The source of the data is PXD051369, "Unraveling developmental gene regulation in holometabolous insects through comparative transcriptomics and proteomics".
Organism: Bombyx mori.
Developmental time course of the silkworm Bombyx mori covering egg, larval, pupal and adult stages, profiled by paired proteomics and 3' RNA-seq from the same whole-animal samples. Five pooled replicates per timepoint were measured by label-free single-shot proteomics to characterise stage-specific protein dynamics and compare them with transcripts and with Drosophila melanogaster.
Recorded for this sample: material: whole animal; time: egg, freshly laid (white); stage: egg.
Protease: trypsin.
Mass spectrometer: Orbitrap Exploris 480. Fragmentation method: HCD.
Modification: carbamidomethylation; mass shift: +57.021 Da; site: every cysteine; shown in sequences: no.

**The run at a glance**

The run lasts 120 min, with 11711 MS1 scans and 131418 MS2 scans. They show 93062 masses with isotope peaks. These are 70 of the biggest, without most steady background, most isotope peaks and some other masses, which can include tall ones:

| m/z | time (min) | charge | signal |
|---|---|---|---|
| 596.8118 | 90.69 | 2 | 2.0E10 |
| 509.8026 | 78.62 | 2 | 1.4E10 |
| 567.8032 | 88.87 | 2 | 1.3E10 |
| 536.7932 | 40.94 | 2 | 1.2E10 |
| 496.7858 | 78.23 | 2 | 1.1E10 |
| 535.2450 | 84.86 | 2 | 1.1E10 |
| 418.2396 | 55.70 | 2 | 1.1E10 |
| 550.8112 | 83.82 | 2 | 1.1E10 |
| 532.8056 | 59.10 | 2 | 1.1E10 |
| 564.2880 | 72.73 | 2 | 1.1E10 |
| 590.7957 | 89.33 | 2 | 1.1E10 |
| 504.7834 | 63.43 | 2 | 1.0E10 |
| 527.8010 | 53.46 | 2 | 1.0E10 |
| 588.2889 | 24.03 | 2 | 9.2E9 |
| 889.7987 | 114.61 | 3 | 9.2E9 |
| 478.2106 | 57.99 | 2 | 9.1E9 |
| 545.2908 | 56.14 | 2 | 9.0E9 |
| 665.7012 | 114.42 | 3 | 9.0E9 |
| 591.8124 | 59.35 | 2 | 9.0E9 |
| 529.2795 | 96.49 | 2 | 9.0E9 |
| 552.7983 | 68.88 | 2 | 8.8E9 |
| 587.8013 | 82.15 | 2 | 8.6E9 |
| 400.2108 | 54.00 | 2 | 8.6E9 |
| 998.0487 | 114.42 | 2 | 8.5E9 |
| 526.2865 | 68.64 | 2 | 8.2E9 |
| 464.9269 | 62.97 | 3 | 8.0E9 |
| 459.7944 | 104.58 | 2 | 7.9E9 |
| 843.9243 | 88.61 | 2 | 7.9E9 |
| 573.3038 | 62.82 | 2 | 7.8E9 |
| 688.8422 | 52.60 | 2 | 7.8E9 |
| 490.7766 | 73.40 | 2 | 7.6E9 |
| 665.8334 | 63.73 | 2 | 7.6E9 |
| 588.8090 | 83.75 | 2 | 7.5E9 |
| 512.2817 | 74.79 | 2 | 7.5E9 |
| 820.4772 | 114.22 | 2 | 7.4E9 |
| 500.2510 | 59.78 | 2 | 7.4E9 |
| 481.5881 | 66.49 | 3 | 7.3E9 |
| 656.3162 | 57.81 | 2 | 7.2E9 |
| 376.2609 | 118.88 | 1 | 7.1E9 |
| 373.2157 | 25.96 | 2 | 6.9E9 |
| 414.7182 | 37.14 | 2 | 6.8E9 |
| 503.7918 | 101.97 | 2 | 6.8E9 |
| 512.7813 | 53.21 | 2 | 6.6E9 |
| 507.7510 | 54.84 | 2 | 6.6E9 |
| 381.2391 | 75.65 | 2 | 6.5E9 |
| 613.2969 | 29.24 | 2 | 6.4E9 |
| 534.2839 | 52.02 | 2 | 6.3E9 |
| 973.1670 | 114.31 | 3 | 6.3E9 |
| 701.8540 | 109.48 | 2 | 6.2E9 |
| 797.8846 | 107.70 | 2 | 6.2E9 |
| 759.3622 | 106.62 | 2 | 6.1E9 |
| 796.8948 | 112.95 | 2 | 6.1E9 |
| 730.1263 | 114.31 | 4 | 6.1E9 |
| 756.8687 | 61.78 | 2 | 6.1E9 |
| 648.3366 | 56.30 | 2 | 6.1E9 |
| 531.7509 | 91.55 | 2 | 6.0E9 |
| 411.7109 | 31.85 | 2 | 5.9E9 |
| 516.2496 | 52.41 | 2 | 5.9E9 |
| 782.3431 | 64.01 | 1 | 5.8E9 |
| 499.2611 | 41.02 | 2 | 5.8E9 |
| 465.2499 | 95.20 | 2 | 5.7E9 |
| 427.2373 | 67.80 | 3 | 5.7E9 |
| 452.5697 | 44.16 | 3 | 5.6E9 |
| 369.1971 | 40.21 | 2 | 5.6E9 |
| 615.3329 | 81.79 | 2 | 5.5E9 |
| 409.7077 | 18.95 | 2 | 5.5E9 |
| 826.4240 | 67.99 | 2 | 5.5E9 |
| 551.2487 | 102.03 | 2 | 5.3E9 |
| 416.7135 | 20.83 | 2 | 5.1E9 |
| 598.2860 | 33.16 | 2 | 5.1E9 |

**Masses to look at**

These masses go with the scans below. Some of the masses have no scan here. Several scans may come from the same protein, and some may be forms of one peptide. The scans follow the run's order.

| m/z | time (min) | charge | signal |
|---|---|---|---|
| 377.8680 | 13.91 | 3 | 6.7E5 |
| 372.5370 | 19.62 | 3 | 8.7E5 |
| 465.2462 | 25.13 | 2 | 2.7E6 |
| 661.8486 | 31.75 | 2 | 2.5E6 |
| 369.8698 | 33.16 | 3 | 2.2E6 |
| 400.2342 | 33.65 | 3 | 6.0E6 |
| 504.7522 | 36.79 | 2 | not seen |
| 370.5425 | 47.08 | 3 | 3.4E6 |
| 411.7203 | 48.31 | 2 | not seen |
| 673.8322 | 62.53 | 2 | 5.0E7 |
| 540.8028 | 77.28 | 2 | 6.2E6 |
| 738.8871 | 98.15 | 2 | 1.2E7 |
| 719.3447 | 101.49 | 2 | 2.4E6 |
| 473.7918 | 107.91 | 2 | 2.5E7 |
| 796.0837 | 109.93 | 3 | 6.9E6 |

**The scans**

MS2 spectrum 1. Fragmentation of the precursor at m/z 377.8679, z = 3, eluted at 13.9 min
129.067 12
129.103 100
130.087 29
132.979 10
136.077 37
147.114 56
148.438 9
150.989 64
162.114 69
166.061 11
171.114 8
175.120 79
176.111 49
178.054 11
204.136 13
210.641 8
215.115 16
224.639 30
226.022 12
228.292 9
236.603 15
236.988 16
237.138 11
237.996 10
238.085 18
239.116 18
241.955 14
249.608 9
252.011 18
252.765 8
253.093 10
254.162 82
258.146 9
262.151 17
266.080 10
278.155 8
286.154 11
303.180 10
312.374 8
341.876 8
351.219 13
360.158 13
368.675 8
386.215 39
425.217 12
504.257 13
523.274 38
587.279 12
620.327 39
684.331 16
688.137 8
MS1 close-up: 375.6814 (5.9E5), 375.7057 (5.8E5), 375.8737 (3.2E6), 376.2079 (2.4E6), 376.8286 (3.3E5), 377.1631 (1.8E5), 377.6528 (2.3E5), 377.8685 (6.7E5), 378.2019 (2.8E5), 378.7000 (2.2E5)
Likeliest peptide: RPPPPHM[Oxidation]QR
Confidence in the match: 0.98
What each peak is: 175.120 y1+, 176.111 b3++, 224.639 b4++, 237.138 b2-NH3+, 254.162 b2+, 286.154 y2-NH3+, 303.180 y2+, 351.219 b3+, 386.215 y3-CH4SO+, 523.274 y4-CH4SO+, 587.279 y4+, 620.327 y5-CH4SO+, 684.331 y5+

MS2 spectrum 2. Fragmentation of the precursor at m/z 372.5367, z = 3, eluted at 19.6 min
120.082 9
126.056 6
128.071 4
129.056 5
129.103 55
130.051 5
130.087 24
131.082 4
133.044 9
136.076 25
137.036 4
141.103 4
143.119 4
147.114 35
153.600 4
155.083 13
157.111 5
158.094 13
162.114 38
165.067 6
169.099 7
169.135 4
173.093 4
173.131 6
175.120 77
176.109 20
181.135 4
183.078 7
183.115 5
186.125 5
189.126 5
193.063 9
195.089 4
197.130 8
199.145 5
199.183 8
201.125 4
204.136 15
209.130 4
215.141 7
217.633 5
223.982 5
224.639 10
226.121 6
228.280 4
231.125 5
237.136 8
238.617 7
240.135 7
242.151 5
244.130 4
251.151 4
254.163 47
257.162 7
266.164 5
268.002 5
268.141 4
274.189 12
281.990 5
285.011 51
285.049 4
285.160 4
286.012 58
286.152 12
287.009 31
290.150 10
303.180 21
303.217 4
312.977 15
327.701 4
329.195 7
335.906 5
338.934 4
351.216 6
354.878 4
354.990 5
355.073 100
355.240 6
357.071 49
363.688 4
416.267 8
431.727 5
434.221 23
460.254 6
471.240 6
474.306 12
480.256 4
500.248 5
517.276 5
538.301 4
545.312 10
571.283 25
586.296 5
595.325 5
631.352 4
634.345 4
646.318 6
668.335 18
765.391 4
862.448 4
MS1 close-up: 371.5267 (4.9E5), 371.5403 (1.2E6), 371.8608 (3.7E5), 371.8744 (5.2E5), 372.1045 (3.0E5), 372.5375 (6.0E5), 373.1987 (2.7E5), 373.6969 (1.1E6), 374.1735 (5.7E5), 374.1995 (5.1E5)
Compared with scan 1, this peptide measures about 15.99 Da lighter. Shared peaks include scan 1's b2+, b3+, b3++, b4++, y1+ and y2+. Moved by the same mass: that scan's y4+ to 571.283, y5+ to 668.335.
Likeliest peptide: RPPPPHMQR
Confidence in the match: 0.99
What each peak is: 157.111 y1-H2O+, 158.094 y1-NH3+, 175.120 y1+, 176.109 b3++, 224.639 b4++, 237.136 b2-NH3+, 254.163 b2+, 286.152 y2-NH3+, 303.180 y2+, 351.216 b3+, 431.727 y7++, 434.221 y3+, 471.240 b8++, 480.256 y8++, 545.312 b5+, 571.283 y4+, 668.335 y5+, 765.391 y6+, 862.448 y7+

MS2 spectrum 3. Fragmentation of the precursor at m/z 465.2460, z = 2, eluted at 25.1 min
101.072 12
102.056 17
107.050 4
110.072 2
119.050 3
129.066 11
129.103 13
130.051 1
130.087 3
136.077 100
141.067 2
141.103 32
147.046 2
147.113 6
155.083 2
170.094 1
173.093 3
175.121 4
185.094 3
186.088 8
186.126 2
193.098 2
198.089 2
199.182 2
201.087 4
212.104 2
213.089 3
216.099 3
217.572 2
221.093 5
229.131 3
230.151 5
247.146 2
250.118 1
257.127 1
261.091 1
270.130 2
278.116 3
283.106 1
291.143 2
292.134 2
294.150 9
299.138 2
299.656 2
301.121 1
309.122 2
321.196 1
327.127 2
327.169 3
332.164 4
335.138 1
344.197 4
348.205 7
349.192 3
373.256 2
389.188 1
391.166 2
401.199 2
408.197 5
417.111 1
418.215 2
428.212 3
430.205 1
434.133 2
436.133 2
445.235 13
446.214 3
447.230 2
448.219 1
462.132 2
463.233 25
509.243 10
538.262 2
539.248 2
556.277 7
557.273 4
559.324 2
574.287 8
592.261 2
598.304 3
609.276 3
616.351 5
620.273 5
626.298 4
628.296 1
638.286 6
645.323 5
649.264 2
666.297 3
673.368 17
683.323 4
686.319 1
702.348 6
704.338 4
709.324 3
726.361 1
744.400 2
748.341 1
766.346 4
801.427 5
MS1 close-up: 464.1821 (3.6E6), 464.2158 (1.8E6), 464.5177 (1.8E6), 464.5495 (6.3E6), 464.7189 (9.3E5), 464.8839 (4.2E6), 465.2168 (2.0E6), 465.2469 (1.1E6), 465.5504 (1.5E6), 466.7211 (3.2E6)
Likeliest peptide: GAGAGGGEVVR
Confidence in the match: 0.99
What each peak is: 101.072 a2+, 102.056 imm E, 129.066 b2+, 175.121 y1+, 186.088 b3+, 229.131 a4+, 257.127 b4+, 373.256 y3+, 559.324 y5+, 616.351 y6+, 638.286 b9-H2O+, 673.368 y7+, 744.400 y8+, 801.427 y9+

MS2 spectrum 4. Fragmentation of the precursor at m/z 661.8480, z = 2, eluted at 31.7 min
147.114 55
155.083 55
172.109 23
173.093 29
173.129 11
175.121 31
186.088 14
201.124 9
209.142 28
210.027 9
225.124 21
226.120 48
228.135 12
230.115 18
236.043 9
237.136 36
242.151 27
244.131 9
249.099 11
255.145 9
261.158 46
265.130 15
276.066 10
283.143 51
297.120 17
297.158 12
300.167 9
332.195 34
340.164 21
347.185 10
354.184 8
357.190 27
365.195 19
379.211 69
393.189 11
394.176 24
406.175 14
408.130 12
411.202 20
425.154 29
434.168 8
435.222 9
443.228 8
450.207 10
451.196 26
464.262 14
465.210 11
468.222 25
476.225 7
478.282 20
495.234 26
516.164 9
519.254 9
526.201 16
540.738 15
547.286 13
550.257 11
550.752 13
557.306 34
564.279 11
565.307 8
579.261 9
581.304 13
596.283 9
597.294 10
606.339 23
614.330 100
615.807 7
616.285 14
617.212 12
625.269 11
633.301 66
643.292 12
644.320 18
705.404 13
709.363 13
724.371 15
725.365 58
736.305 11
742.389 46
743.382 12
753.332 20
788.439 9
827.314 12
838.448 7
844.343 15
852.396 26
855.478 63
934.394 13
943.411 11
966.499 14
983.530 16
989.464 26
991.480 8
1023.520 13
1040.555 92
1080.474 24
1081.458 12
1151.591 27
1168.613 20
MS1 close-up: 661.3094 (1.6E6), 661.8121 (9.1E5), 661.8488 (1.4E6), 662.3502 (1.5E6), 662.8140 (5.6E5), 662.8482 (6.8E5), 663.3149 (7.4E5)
Likeliest peptide: GPQGQIQGPQANK
Confidence in the match: 0.99
What each peak is: 147.114 y1+, 155.083 b2+, 186.088 int. QG, 226.120 int. PQ, 242.151 int. QI, 244.131 y2-NH3+, 255.145 a3+, 261.158 y2+, 265.130 b3-H2O+, 283.143 b3+, 297.158 int. PQA, 332.195 y3+, 340.164 b4+, 411.202 int. PQGQ, 443.228 y4-NH3+, 450.207 b5-H2O+, 451.196 b5-NH3+, 468.222 b5+, 557.306 y5+, 564.279 b6-NH3+, 581.304 b6+, 614.330 y6+, 709.363 b7+, 725.365 y7-NH3+, 742.389 y7+, 838.448 y8-NH3+, 855.478 y8+, 966.499 y9-NH3+, 983.530 y9+, 1023.520 y10-NH3+, 1040.555 y10+, 1151.591 y11-NH3+, 1168.613 y11+

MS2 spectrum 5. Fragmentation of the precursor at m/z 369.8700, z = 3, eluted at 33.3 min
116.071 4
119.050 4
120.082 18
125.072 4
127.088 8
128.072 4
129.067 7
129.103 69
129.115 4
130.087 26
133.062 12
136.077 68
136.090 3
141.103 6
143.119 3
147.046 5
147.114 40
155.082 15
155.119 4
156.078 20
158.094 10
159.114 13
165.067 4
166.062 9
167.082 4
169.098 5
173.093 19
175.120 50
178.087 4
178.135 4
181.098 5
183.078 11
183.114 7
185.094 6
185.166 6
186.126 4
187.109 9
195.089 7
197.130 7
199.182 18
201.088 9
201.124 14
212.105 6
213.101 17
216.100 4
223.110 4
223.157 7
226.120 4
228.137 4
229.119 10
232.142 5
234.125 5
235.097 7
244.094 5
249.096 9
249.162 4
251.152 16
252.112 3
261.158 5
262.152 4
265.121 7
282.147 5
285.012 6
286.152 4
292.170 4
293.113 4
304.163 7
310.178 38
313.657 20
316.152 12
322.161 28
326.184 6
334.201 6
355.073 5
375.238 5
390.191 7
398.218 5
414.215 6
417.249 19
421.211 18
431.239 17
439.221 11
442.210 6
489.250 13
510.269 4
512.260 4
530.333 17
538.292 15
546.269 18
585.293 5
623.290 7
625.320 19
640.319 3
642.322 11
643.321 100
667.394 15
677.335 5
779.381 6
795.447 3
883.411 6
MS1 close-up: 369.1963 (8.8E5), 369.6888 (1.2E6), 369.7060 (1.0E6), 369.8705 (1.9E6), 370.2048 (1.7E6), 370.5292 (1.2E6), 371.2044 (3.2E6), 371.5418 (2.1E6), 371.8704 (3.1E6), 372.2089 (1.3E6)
Likeliest peptide: PNTQHLIER
Confidence in the match: 0.90
What each peak is: 129.115 imm R, 158.094 y1-NH3+, 175.120 y1+, 212.105 b2+, 286.152 y2-H2O+, 304.163 y2+, 334.201 y5++, 417.249 y3+, 530.333 y4+, 667.394 y5+, 795.447 y6+

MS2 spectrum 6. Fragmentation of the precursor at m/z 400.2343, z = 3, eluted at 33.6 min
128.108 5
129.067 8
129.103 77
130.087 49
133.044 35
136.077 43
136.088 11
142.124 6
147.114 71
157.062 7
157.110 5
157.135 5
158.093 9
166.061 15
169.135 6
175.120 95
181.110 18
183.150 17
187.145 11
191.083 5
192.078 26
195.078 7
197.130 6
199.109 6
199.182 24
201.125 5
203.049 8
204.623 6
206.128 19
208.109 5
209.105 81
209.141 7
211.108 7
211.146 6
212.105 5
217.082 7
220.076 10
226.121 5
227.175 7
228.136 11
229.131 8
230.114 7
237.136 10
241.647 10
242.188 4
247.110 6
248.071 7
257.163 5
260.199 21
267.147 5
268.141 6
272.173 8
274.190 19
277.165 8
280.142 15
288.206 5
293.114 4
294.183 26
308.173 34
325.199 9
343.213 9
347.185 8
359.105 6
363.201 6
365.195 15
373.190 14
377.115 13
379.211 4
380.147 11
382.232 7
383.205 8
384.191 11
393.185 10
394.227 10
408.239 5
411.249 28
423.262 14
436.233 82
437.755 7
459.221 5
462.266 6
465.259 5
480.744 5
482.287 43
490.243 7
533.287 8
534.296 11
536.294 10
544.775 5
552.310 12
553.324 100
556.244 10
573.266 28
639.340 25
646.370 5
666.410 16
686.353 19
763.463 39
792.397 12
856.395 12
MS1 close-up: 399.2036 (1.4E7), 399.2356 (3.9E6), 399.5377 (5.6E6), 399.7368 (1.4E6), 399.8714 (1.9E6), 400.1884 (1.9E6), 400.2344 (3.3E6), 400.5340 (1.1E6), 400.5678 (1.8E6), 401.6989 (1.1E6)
Likeliest peptide: AHVQPLAAHVR
Confidence in the match: 0.99
What each peak is: 157.110 y1-H2O+, 158.093 y1-NH3+, 175.120 y1+, 181.110 a2+, 183.150 int. PL-CO, 206.128 y3++, 209.105 b2+, 209.141 int. HV-CO, 211.146 int. PL, 226.121 int. QP, 228.136 int. VQ, 237.136 int. HV, 241.647 y4++, 257.163 y2-NH3+, 267.147 b5++, 274.190 y2+, 277.165 y5++, 280.142 int. AAH, 308.173 b3+, 365.195 int. HVQ, 379.211 int. AAHV, 382.232 y7++, 394.227 precursor-H2O+++, 408.239 a4+, 411.249 y3+, 436.233 b4+, 437.755 y8-NH3++, 465.259 y4-NH3+, 482.287 y4+, 533.287 b5+, 536.294 y5-NH3+, 553.324 y5+, 646.370 b6+, 666.410 y6+, 763.463 y7+

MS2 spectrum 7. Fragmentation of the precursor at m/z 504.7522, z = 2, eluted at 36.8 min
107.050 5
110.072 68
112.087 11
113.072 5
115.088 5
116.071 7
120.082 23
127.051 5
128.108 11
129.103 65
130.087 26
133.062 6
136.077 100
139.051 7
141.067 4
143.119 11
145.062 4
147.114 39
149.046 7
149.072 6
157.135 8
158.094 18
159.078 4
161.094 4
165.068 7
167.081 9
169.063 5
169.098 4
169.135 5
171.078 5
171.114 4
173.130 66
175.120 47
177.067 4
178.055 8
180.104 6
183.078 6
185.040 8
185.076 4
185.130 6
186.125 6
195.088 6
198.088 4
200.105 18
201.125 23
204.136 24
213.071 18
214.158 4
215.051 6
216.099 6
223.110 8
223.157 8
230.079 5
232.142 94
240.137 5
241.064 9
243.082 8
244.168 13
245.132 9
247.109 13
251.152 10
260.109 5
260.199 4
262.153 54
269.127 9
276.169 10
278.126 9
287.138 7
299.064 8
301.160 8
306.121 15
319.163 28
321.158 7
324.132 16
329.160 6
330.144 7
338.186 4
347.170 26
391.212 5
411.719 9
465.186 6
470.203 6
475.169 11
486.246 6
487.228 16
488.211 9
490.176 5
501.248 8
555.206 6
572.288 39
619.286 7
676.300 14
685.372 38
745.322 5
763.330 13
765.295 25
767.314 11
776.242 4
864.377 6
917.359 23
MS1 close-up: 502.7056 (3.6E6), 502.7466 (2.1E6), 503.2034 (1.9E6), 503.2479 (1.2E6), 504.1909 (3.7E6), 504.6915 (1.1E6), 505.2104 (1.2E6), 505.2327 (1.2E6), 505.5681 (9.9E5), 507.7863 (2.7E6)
Likeliest peptide: EGHLAYYR
Confidence in the match: 0.95
What each peak is: 110.072 imm H, 112.087 imm R-NH3, 136.077 imm Y, 158.094 y1-NH3+, 159.078 a2+, 169.063 b2-H2O+, 175.120 y1+, 306.121 b3-H2O+, 321.158 y2-NH3+, 324.132 b3+, 338.186 y2+, 411.719 y6++, 501.248 y3+, 572.288 y4+, 685.372 y5+

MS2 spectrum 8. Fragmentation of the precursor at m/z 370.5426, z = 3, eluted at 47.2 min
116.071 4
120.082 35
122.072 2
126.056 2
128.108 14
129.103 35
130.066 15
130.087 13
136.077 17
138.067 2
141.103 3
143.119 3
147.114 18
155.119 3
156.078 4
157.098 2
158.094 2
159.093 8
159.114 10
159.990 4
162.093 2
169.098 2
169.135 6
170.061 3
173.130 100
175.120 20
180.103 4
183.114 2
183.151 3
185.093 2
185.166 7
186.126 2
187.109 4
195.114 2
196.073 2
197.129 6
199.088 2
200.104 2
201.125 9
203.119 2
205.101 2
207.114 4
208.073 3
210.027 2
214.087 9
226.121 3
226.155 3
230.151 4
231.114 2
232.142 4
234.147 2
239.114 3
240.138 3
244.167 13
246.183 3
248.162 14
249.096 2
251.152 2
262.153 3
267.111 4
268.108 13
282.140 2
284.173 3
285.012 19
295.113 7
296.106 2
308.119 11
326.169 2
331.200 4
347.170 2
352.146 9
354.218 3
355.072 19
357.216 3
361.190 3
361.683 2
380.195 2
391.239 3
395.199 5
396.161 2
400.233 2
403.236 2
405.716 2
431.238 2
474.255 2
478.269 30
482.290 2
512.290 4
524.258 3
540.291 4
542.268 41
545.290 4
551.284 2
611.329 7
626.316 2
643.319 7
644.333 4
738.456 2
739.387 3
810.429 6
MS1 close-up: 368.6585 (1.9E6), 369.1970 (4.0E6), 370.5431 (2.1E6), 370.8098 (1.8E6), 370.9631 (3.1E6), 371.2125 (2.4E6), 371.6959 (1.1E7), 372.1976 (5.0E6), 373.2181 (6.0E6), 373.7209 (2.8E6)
Likeliest peptide: LSVAQAHLDR
Confidence in the match: 0.99
What each peak is: 158.094 y1-NH3+, 173.130 a2+, 175.120 y1+, 183.114 b2-H2O+, 201.125 b2+, 361.190 y6-H2O++, 361.683 y6-NH3++, 403.236 y3+, 405.716 y7++, 540.291 y4+, 611.329 y5+, 739.387 y6+, 810.429 y7+

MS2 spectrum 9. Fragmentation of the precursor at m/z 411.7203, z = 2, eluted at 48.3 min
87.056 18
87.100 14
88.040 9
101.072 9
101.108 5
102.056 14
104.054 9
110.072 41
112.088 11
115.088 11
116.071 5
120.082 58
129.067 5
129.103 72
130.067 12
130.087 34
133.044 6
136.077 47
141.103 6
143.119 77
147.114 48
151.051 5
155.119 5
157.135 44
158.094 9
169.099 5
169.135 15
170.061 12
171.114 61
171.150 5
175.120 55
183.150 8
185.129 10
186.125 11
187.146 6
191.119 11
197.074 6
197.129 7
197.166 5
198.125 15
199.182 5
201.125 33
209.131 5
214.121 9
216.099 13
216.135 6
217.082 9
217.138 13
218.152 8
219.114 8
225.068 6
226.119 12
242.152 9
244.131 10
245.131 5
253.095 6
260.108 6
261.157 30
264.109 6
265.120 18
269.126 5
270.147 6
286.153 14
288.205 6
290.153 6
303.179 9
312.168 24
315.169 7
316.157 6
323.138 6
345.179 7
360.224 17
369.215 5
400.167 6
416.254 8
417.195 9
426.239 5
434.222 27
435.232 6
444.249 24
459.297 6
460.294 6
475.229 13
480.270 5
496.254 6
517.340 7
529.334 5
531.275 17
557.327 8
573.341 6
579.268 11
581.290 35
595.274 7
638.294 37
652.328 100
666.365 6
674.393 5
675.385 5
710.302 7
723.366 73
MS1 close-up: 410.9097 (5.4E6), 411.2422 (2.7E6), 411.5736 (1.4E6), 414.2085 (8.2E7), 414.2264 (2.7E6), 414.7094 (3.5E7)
Likeliest peptide: VAAFMQR
Confidence in the match: 0.99
What each peak is: 101.072 imm Q, 104.054 imm M, 112.088 imm R-NH3, 120.082 imm F, 143.119 a2+, 158.094 y1-NH3+, 171.114 b2+, 175.120 y1+, 242.152 b3+, 286.153 y2-NH3+, 290.153 int. AAF, 303.179 y2+, 417.195 y3-NH3+, 434.222 y3+, 581.290 y4+, 652.328 y5+, 723.366 y6+
Looks chimeric with: KSEVITNVVNK [z=3] - 147.114 y1+, 216.135 b2+, 261.157 y2+, 345.179 b3+, 360.224 y3+, 444.249 b4+, 459.297 y4+, 573.341 y5+

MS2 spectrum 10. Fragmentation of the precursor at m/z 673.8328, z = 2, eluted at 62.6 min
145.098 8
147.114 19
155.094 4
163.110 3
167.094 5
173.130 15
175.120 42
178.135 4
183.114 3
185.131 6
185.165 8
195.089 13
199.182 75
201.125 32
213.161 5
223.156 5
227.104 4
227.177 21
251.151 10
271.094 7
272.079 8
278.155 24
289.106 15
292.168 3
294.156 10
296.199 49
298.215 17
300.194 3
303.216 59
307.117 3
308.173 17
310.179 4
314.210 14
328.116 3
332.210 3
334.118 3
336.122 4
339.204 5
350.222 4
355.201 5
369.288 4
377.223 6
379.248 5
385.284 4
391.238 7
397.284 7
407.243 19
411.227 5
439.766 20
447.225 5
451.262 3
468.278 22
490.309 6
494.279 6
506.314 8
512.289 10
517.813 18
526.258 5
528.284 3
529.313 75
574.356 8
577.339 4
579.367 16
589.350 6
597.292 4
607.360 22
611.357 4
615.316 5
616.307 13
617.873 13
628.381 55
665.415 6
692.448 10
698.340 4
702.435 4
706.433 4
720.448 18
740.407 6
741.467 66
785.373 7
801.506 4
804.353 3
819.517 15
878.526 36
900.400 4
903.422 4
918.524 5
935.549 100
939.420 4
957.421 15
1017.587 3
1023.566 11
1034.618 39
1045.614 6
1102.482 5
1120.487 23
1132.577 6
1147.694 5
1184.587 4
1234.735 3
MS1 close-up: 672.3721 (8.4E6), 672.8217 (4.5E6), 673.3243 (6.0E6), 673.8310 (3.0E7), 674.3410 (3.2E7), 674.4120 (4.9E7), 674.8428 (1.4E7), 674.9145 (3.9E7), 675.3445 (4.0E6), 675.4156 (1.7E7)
Likeliest peptide: no confident match
Some peaks fit a peptide that may have been co-isolated: LSIVGHLVPEKR [z=2] - 175.120 y1+, 201.125 b2+, 303.216 y2+, 314.210 b3+, 529.313 y4+, 607.360 b6+, 628.381 y5+, 878.526 y7+, 1147.694 y10+

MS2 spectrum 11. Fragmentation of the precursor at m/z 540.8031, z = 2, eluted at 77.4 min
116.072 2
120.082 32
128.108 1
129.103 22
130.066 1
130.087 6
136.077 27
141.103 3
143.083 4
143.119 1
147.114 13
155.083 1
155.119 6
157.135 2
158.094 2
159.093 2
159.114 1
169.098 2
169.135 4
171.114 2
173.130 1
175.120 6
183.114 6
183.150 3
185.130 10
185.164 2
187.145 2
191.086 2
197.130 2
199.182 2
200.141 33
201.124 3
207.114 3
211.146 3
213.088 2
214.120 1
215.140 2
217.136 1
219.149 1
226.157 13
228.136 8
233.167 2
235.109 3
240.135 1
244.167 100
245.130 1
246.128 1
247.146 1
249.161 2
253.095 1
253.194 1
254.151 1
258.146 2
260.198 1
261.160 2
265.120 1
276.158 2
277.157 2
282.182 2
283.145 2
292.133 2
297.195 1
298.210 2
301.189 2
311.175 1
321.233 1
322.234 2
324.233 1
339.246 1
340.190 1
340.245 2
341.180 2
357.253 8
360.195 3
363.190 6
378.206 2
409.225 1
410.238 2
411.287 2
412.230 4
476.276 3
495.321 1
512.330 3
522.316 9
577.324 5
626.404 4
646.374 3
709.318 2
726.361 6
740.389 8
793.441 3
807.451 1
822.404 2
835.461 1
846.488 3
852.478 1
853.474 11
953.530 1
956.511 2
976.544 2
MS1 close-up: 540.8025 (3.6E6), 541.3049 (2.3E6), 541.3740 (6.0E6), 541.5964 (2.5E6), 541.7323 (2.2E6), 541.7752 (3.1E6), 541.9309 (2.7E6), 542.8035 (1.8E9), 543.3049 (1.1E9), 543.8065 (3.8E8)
Likeliest peptide: NILYTLSEK
Confidence in the match: 0.99
What each peak is: 129.103 y1-H2O+, 130.087 y1-NH3+, 136.077 imm Y, 147.114 y1+, 200.141 a2+, 228.136 b2+, 258.146 y2-H2O+, 276.158 y2+, 360.195 int. LYT-H2O, 363.190 y3+, 378.206 int. LYT, 476.276 y4+, 577.324 y5+, 740.389 y6+, 835.461 y7-H2O+, 853.474 y7+

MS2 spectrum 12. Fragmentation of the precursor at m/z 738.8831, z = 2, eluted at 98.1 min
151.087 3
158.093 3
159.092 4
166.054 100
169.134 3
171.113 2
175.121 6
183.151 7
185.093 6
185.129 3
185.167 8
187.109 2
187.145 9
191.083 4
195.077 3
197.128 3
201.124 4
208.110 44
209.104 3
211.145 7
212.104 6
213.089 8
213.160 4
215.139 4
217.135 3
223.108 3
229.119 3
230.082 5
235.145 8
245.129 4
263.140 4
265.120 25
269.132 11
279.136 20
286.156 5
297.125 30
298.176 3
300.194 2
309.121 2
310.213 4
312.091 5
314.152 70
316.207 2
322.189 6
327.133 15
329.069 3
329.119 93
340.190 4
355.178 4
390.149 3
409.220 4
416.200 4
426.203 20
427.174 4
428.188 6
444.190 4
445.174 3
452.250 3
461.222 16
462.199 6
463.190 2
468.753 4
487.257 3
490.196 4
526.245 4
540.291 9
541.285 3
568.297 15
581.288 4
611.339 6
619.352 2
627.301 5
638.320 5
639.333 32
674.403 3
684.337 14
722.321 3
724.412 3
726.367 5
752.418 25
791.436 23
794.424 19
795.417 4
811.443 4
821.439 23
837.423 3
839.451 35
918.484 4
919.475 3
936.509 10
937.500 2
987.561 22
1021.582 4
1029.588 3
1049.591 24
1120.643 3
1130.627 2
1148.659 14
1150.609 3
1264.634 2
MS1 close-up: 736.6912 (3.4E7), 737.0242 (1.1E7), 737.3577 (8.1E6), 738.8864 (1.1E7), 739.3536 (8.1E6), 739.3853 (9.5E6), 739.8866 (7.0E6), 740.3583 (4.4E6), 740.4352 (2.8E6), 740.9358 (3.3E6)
Likeliest peptide: DPNYPVPIEFSAK
Confidence in the match: 0.90
What each peak is: 185.093 a2+, 195.077 b2-H2O+, 201.124 y2-NH3+, 213.089 b2+, 309.121 b3-H2O+, 327.133 b3+, 452.250 y4+, 462.199 a4+, 490.196 b4+, 581.288 y5+, 791.436 y7+, 987.561 y9+, 1150.609 y10+, 1264.634 y11+

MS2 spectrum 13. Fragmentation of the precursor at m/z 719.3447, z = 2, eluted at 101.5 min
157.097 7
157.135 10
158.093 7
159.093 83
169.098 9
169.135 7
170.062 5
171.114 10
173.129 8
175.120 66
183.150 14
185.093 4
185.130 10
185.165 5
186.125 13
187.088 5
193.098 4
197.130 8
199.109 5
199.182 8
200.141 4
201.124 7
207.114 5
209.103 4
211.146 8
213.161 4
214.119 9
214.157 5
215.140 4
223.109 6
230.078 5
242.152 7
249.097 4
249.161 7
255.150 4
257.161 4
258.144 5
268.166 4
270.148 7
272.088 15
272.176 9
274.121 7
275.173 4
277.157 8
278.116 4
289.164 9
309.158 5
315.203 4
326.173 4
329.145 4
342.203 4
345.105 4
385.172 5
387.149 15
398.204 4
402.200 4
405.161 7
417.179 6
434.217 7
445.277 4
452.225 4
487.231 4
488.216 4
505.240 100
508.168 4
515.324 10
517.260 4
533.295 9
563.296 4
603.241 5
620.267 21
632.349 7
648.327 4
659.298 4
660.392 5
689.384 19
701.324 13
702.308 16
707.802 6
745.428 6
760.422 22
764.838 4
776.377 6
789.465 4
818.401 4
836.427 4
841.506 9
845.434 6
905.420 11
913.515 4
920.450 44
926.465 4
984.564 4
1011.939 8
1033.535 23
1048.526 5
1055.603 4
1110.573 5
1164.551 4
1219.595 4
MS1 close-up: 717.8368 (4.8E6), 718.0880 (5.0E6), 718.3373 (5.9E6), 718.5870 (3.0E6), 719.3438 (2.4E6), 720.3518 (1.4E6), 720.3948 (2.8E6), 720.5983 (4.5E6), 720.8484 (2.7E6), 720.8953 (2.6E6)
Likeliest peptide: MSWLCAGVVCVR
Confidence in the match: 0.99
What each peak is: 158.093 y1-NH3+, 159.093 imm W, 175.120 y1+, 257.161 y2-NH3+, 387.149 b3-H2O+, 405.161 b3+, 434.217 y3+, 517.260 y9++, 533.295 y4+, 632.349 y5+, 689.384 y6+, 760.422 y7+, 905.420 b8+, 920.450 y8+, 1033.535 y9+, 1219.595 y10+

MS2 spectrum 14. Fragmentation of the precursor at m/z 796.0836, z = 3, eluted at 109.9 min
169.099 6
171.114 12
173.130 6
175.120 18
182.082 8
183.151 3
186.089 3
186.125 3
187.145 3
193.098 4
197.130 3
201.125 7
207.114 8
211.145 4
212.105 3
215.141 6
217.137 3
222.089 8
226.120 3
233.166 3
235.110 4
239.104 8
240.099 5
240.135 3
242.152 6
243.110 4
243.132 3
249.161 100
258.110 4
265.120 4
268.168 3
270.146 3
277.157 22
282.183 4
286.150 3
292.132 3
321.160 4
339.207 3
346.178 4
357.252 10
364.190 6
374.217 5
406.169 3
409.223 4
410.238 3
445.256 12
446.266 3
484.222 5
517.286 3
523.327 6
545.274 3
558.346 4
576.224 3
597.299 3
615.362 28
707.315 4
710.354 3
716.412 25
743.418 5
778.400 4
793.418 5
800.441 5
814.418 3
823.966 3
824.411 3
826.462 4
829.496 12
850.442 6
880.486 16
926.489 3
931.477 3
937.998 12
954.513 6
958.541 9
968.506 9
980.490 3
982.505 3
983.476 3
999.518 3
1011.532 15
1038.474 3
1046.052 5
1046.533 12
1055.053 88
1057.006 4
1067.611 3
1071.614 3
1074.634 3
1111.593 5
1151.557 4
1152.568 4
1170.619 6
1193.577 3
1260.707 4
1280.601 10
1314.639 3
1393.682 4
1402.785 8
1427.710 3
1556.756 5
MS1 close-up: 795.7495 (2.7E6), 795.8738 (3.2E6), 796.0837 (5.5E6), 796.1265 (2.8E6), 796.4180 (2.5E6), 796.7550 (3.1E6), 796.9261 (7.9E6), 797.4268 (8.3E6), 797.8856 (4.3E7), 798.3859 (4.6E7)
Likeliest peptide: YISFDNSRPSFLELTGIAAQR with an M+1 precursor
Confidence in the match: 0.99
What each peak is: 171.114 int. GI, 173.130 int. IS-CO, 175.120 y1+, 187.145 int. LT-CO, 197.130 int. LT-H2O, 201.125 int. IS, 207.114 int. SF-CO, 215.141 int. LT, 235.110 int. SF, 242.152 int. GIA, 249.161 a2+, 277.157 b2+, 286.150 y2-NH3+, 346.178 b3-H2O+, 364.190 b3+, 374.217 y3+, 445.256 y4+, 558.346 y5+, 615.362 y6+, 716.412 y7+, 829.496 y8+, 880.486 y16++, 937.998 y17++, 958.541 y9+, 983.476 b8+, 1011.532 y18++, 1046.052 y19-H2O++, 1046.533 y19-NH3++, 1055.053 y19++, 1111.593 y20++, 1314.639 b11+, 1402.785 y13+, 1427.710 b12+, 1556.756 b13+

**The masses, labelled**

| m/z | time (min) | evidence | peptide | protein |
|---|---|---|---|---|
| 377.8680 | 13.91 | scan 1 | RPPPPHM[Oxidation]QR | Nuclear pore complex protein Nup154 (A0A8R2LXZ4) |
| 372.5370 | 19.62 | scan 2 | RPPPPHMQR | Nuclear pore complex protein Nup154 (A0A8R2LXZ4) |
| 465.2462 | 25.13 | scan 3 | GAGAGGGEVVR | Nuclear pore complex protein Nup154 (A0A8R2LXZ4) |
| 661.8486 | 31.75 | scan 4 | GPQGQIQGPQANK | Nuclear pore complex protein Nup154 (A0A8R2LXZ4) |
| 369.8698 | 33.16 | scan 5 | PNTQHLIER | Nuclear pore complex protein Nup154 (A0A8R2LXZ4) |
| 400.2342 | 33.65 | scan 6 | AHVQPLAAHVR | Nuclear pore complex protein Nup154 (A0A8R2LXZ4) |
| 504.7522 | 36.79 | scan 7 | EGHLAYYR | Nuclear pore complex protein Nup154 (A0A8R2LXZ4) |
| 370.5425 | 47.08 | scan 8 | LSVAQAHLDR | Nuclear pore complex protein Nup154 (A0A8R2LXZ4) |
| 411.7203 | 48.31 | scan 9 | VAAFMQR | Nuclear pore complex protein Nup154 (A0A8R2LXZ4) |
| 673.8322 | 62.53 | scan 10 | unknown | - |
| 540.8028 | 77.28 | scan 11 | NILYTLSEK | Nuclear pore complex protein Nup154 (A0A8R2LXZ4) |
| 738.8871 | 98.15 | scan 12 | DPNYPVPIEFSAK | Nuclear pore complex protein Nup154 (A0A8R2LXZ4) |
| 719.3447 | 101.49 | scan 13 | MSWLCAGVVCVR | Nuclear pore complex protein Nup154 (A0A8R2LXZ4) |
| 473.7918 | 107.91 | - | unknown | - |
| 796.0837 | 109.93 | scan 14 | YISFDNSRPSFLELTGIAAQR with an M+1 precursor | Nuclear pore complex protein Nup154 (A0A8R2LXZ4) |

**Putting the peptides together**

- Scans 1, 2, 3, 4, 5, 6, 7, 8, 9, 11, 12, 13 and 14: 12 peptides of Nuclear pore complex protein Nup154 (A0A8R2LXZ4). These scans cover residues 16-36, 267-275, 583-595, 645-657, 709-715, 910-917, 1070-1092, 1119-1127, 1287-1297 and 1319-1337 of its 1339 residues.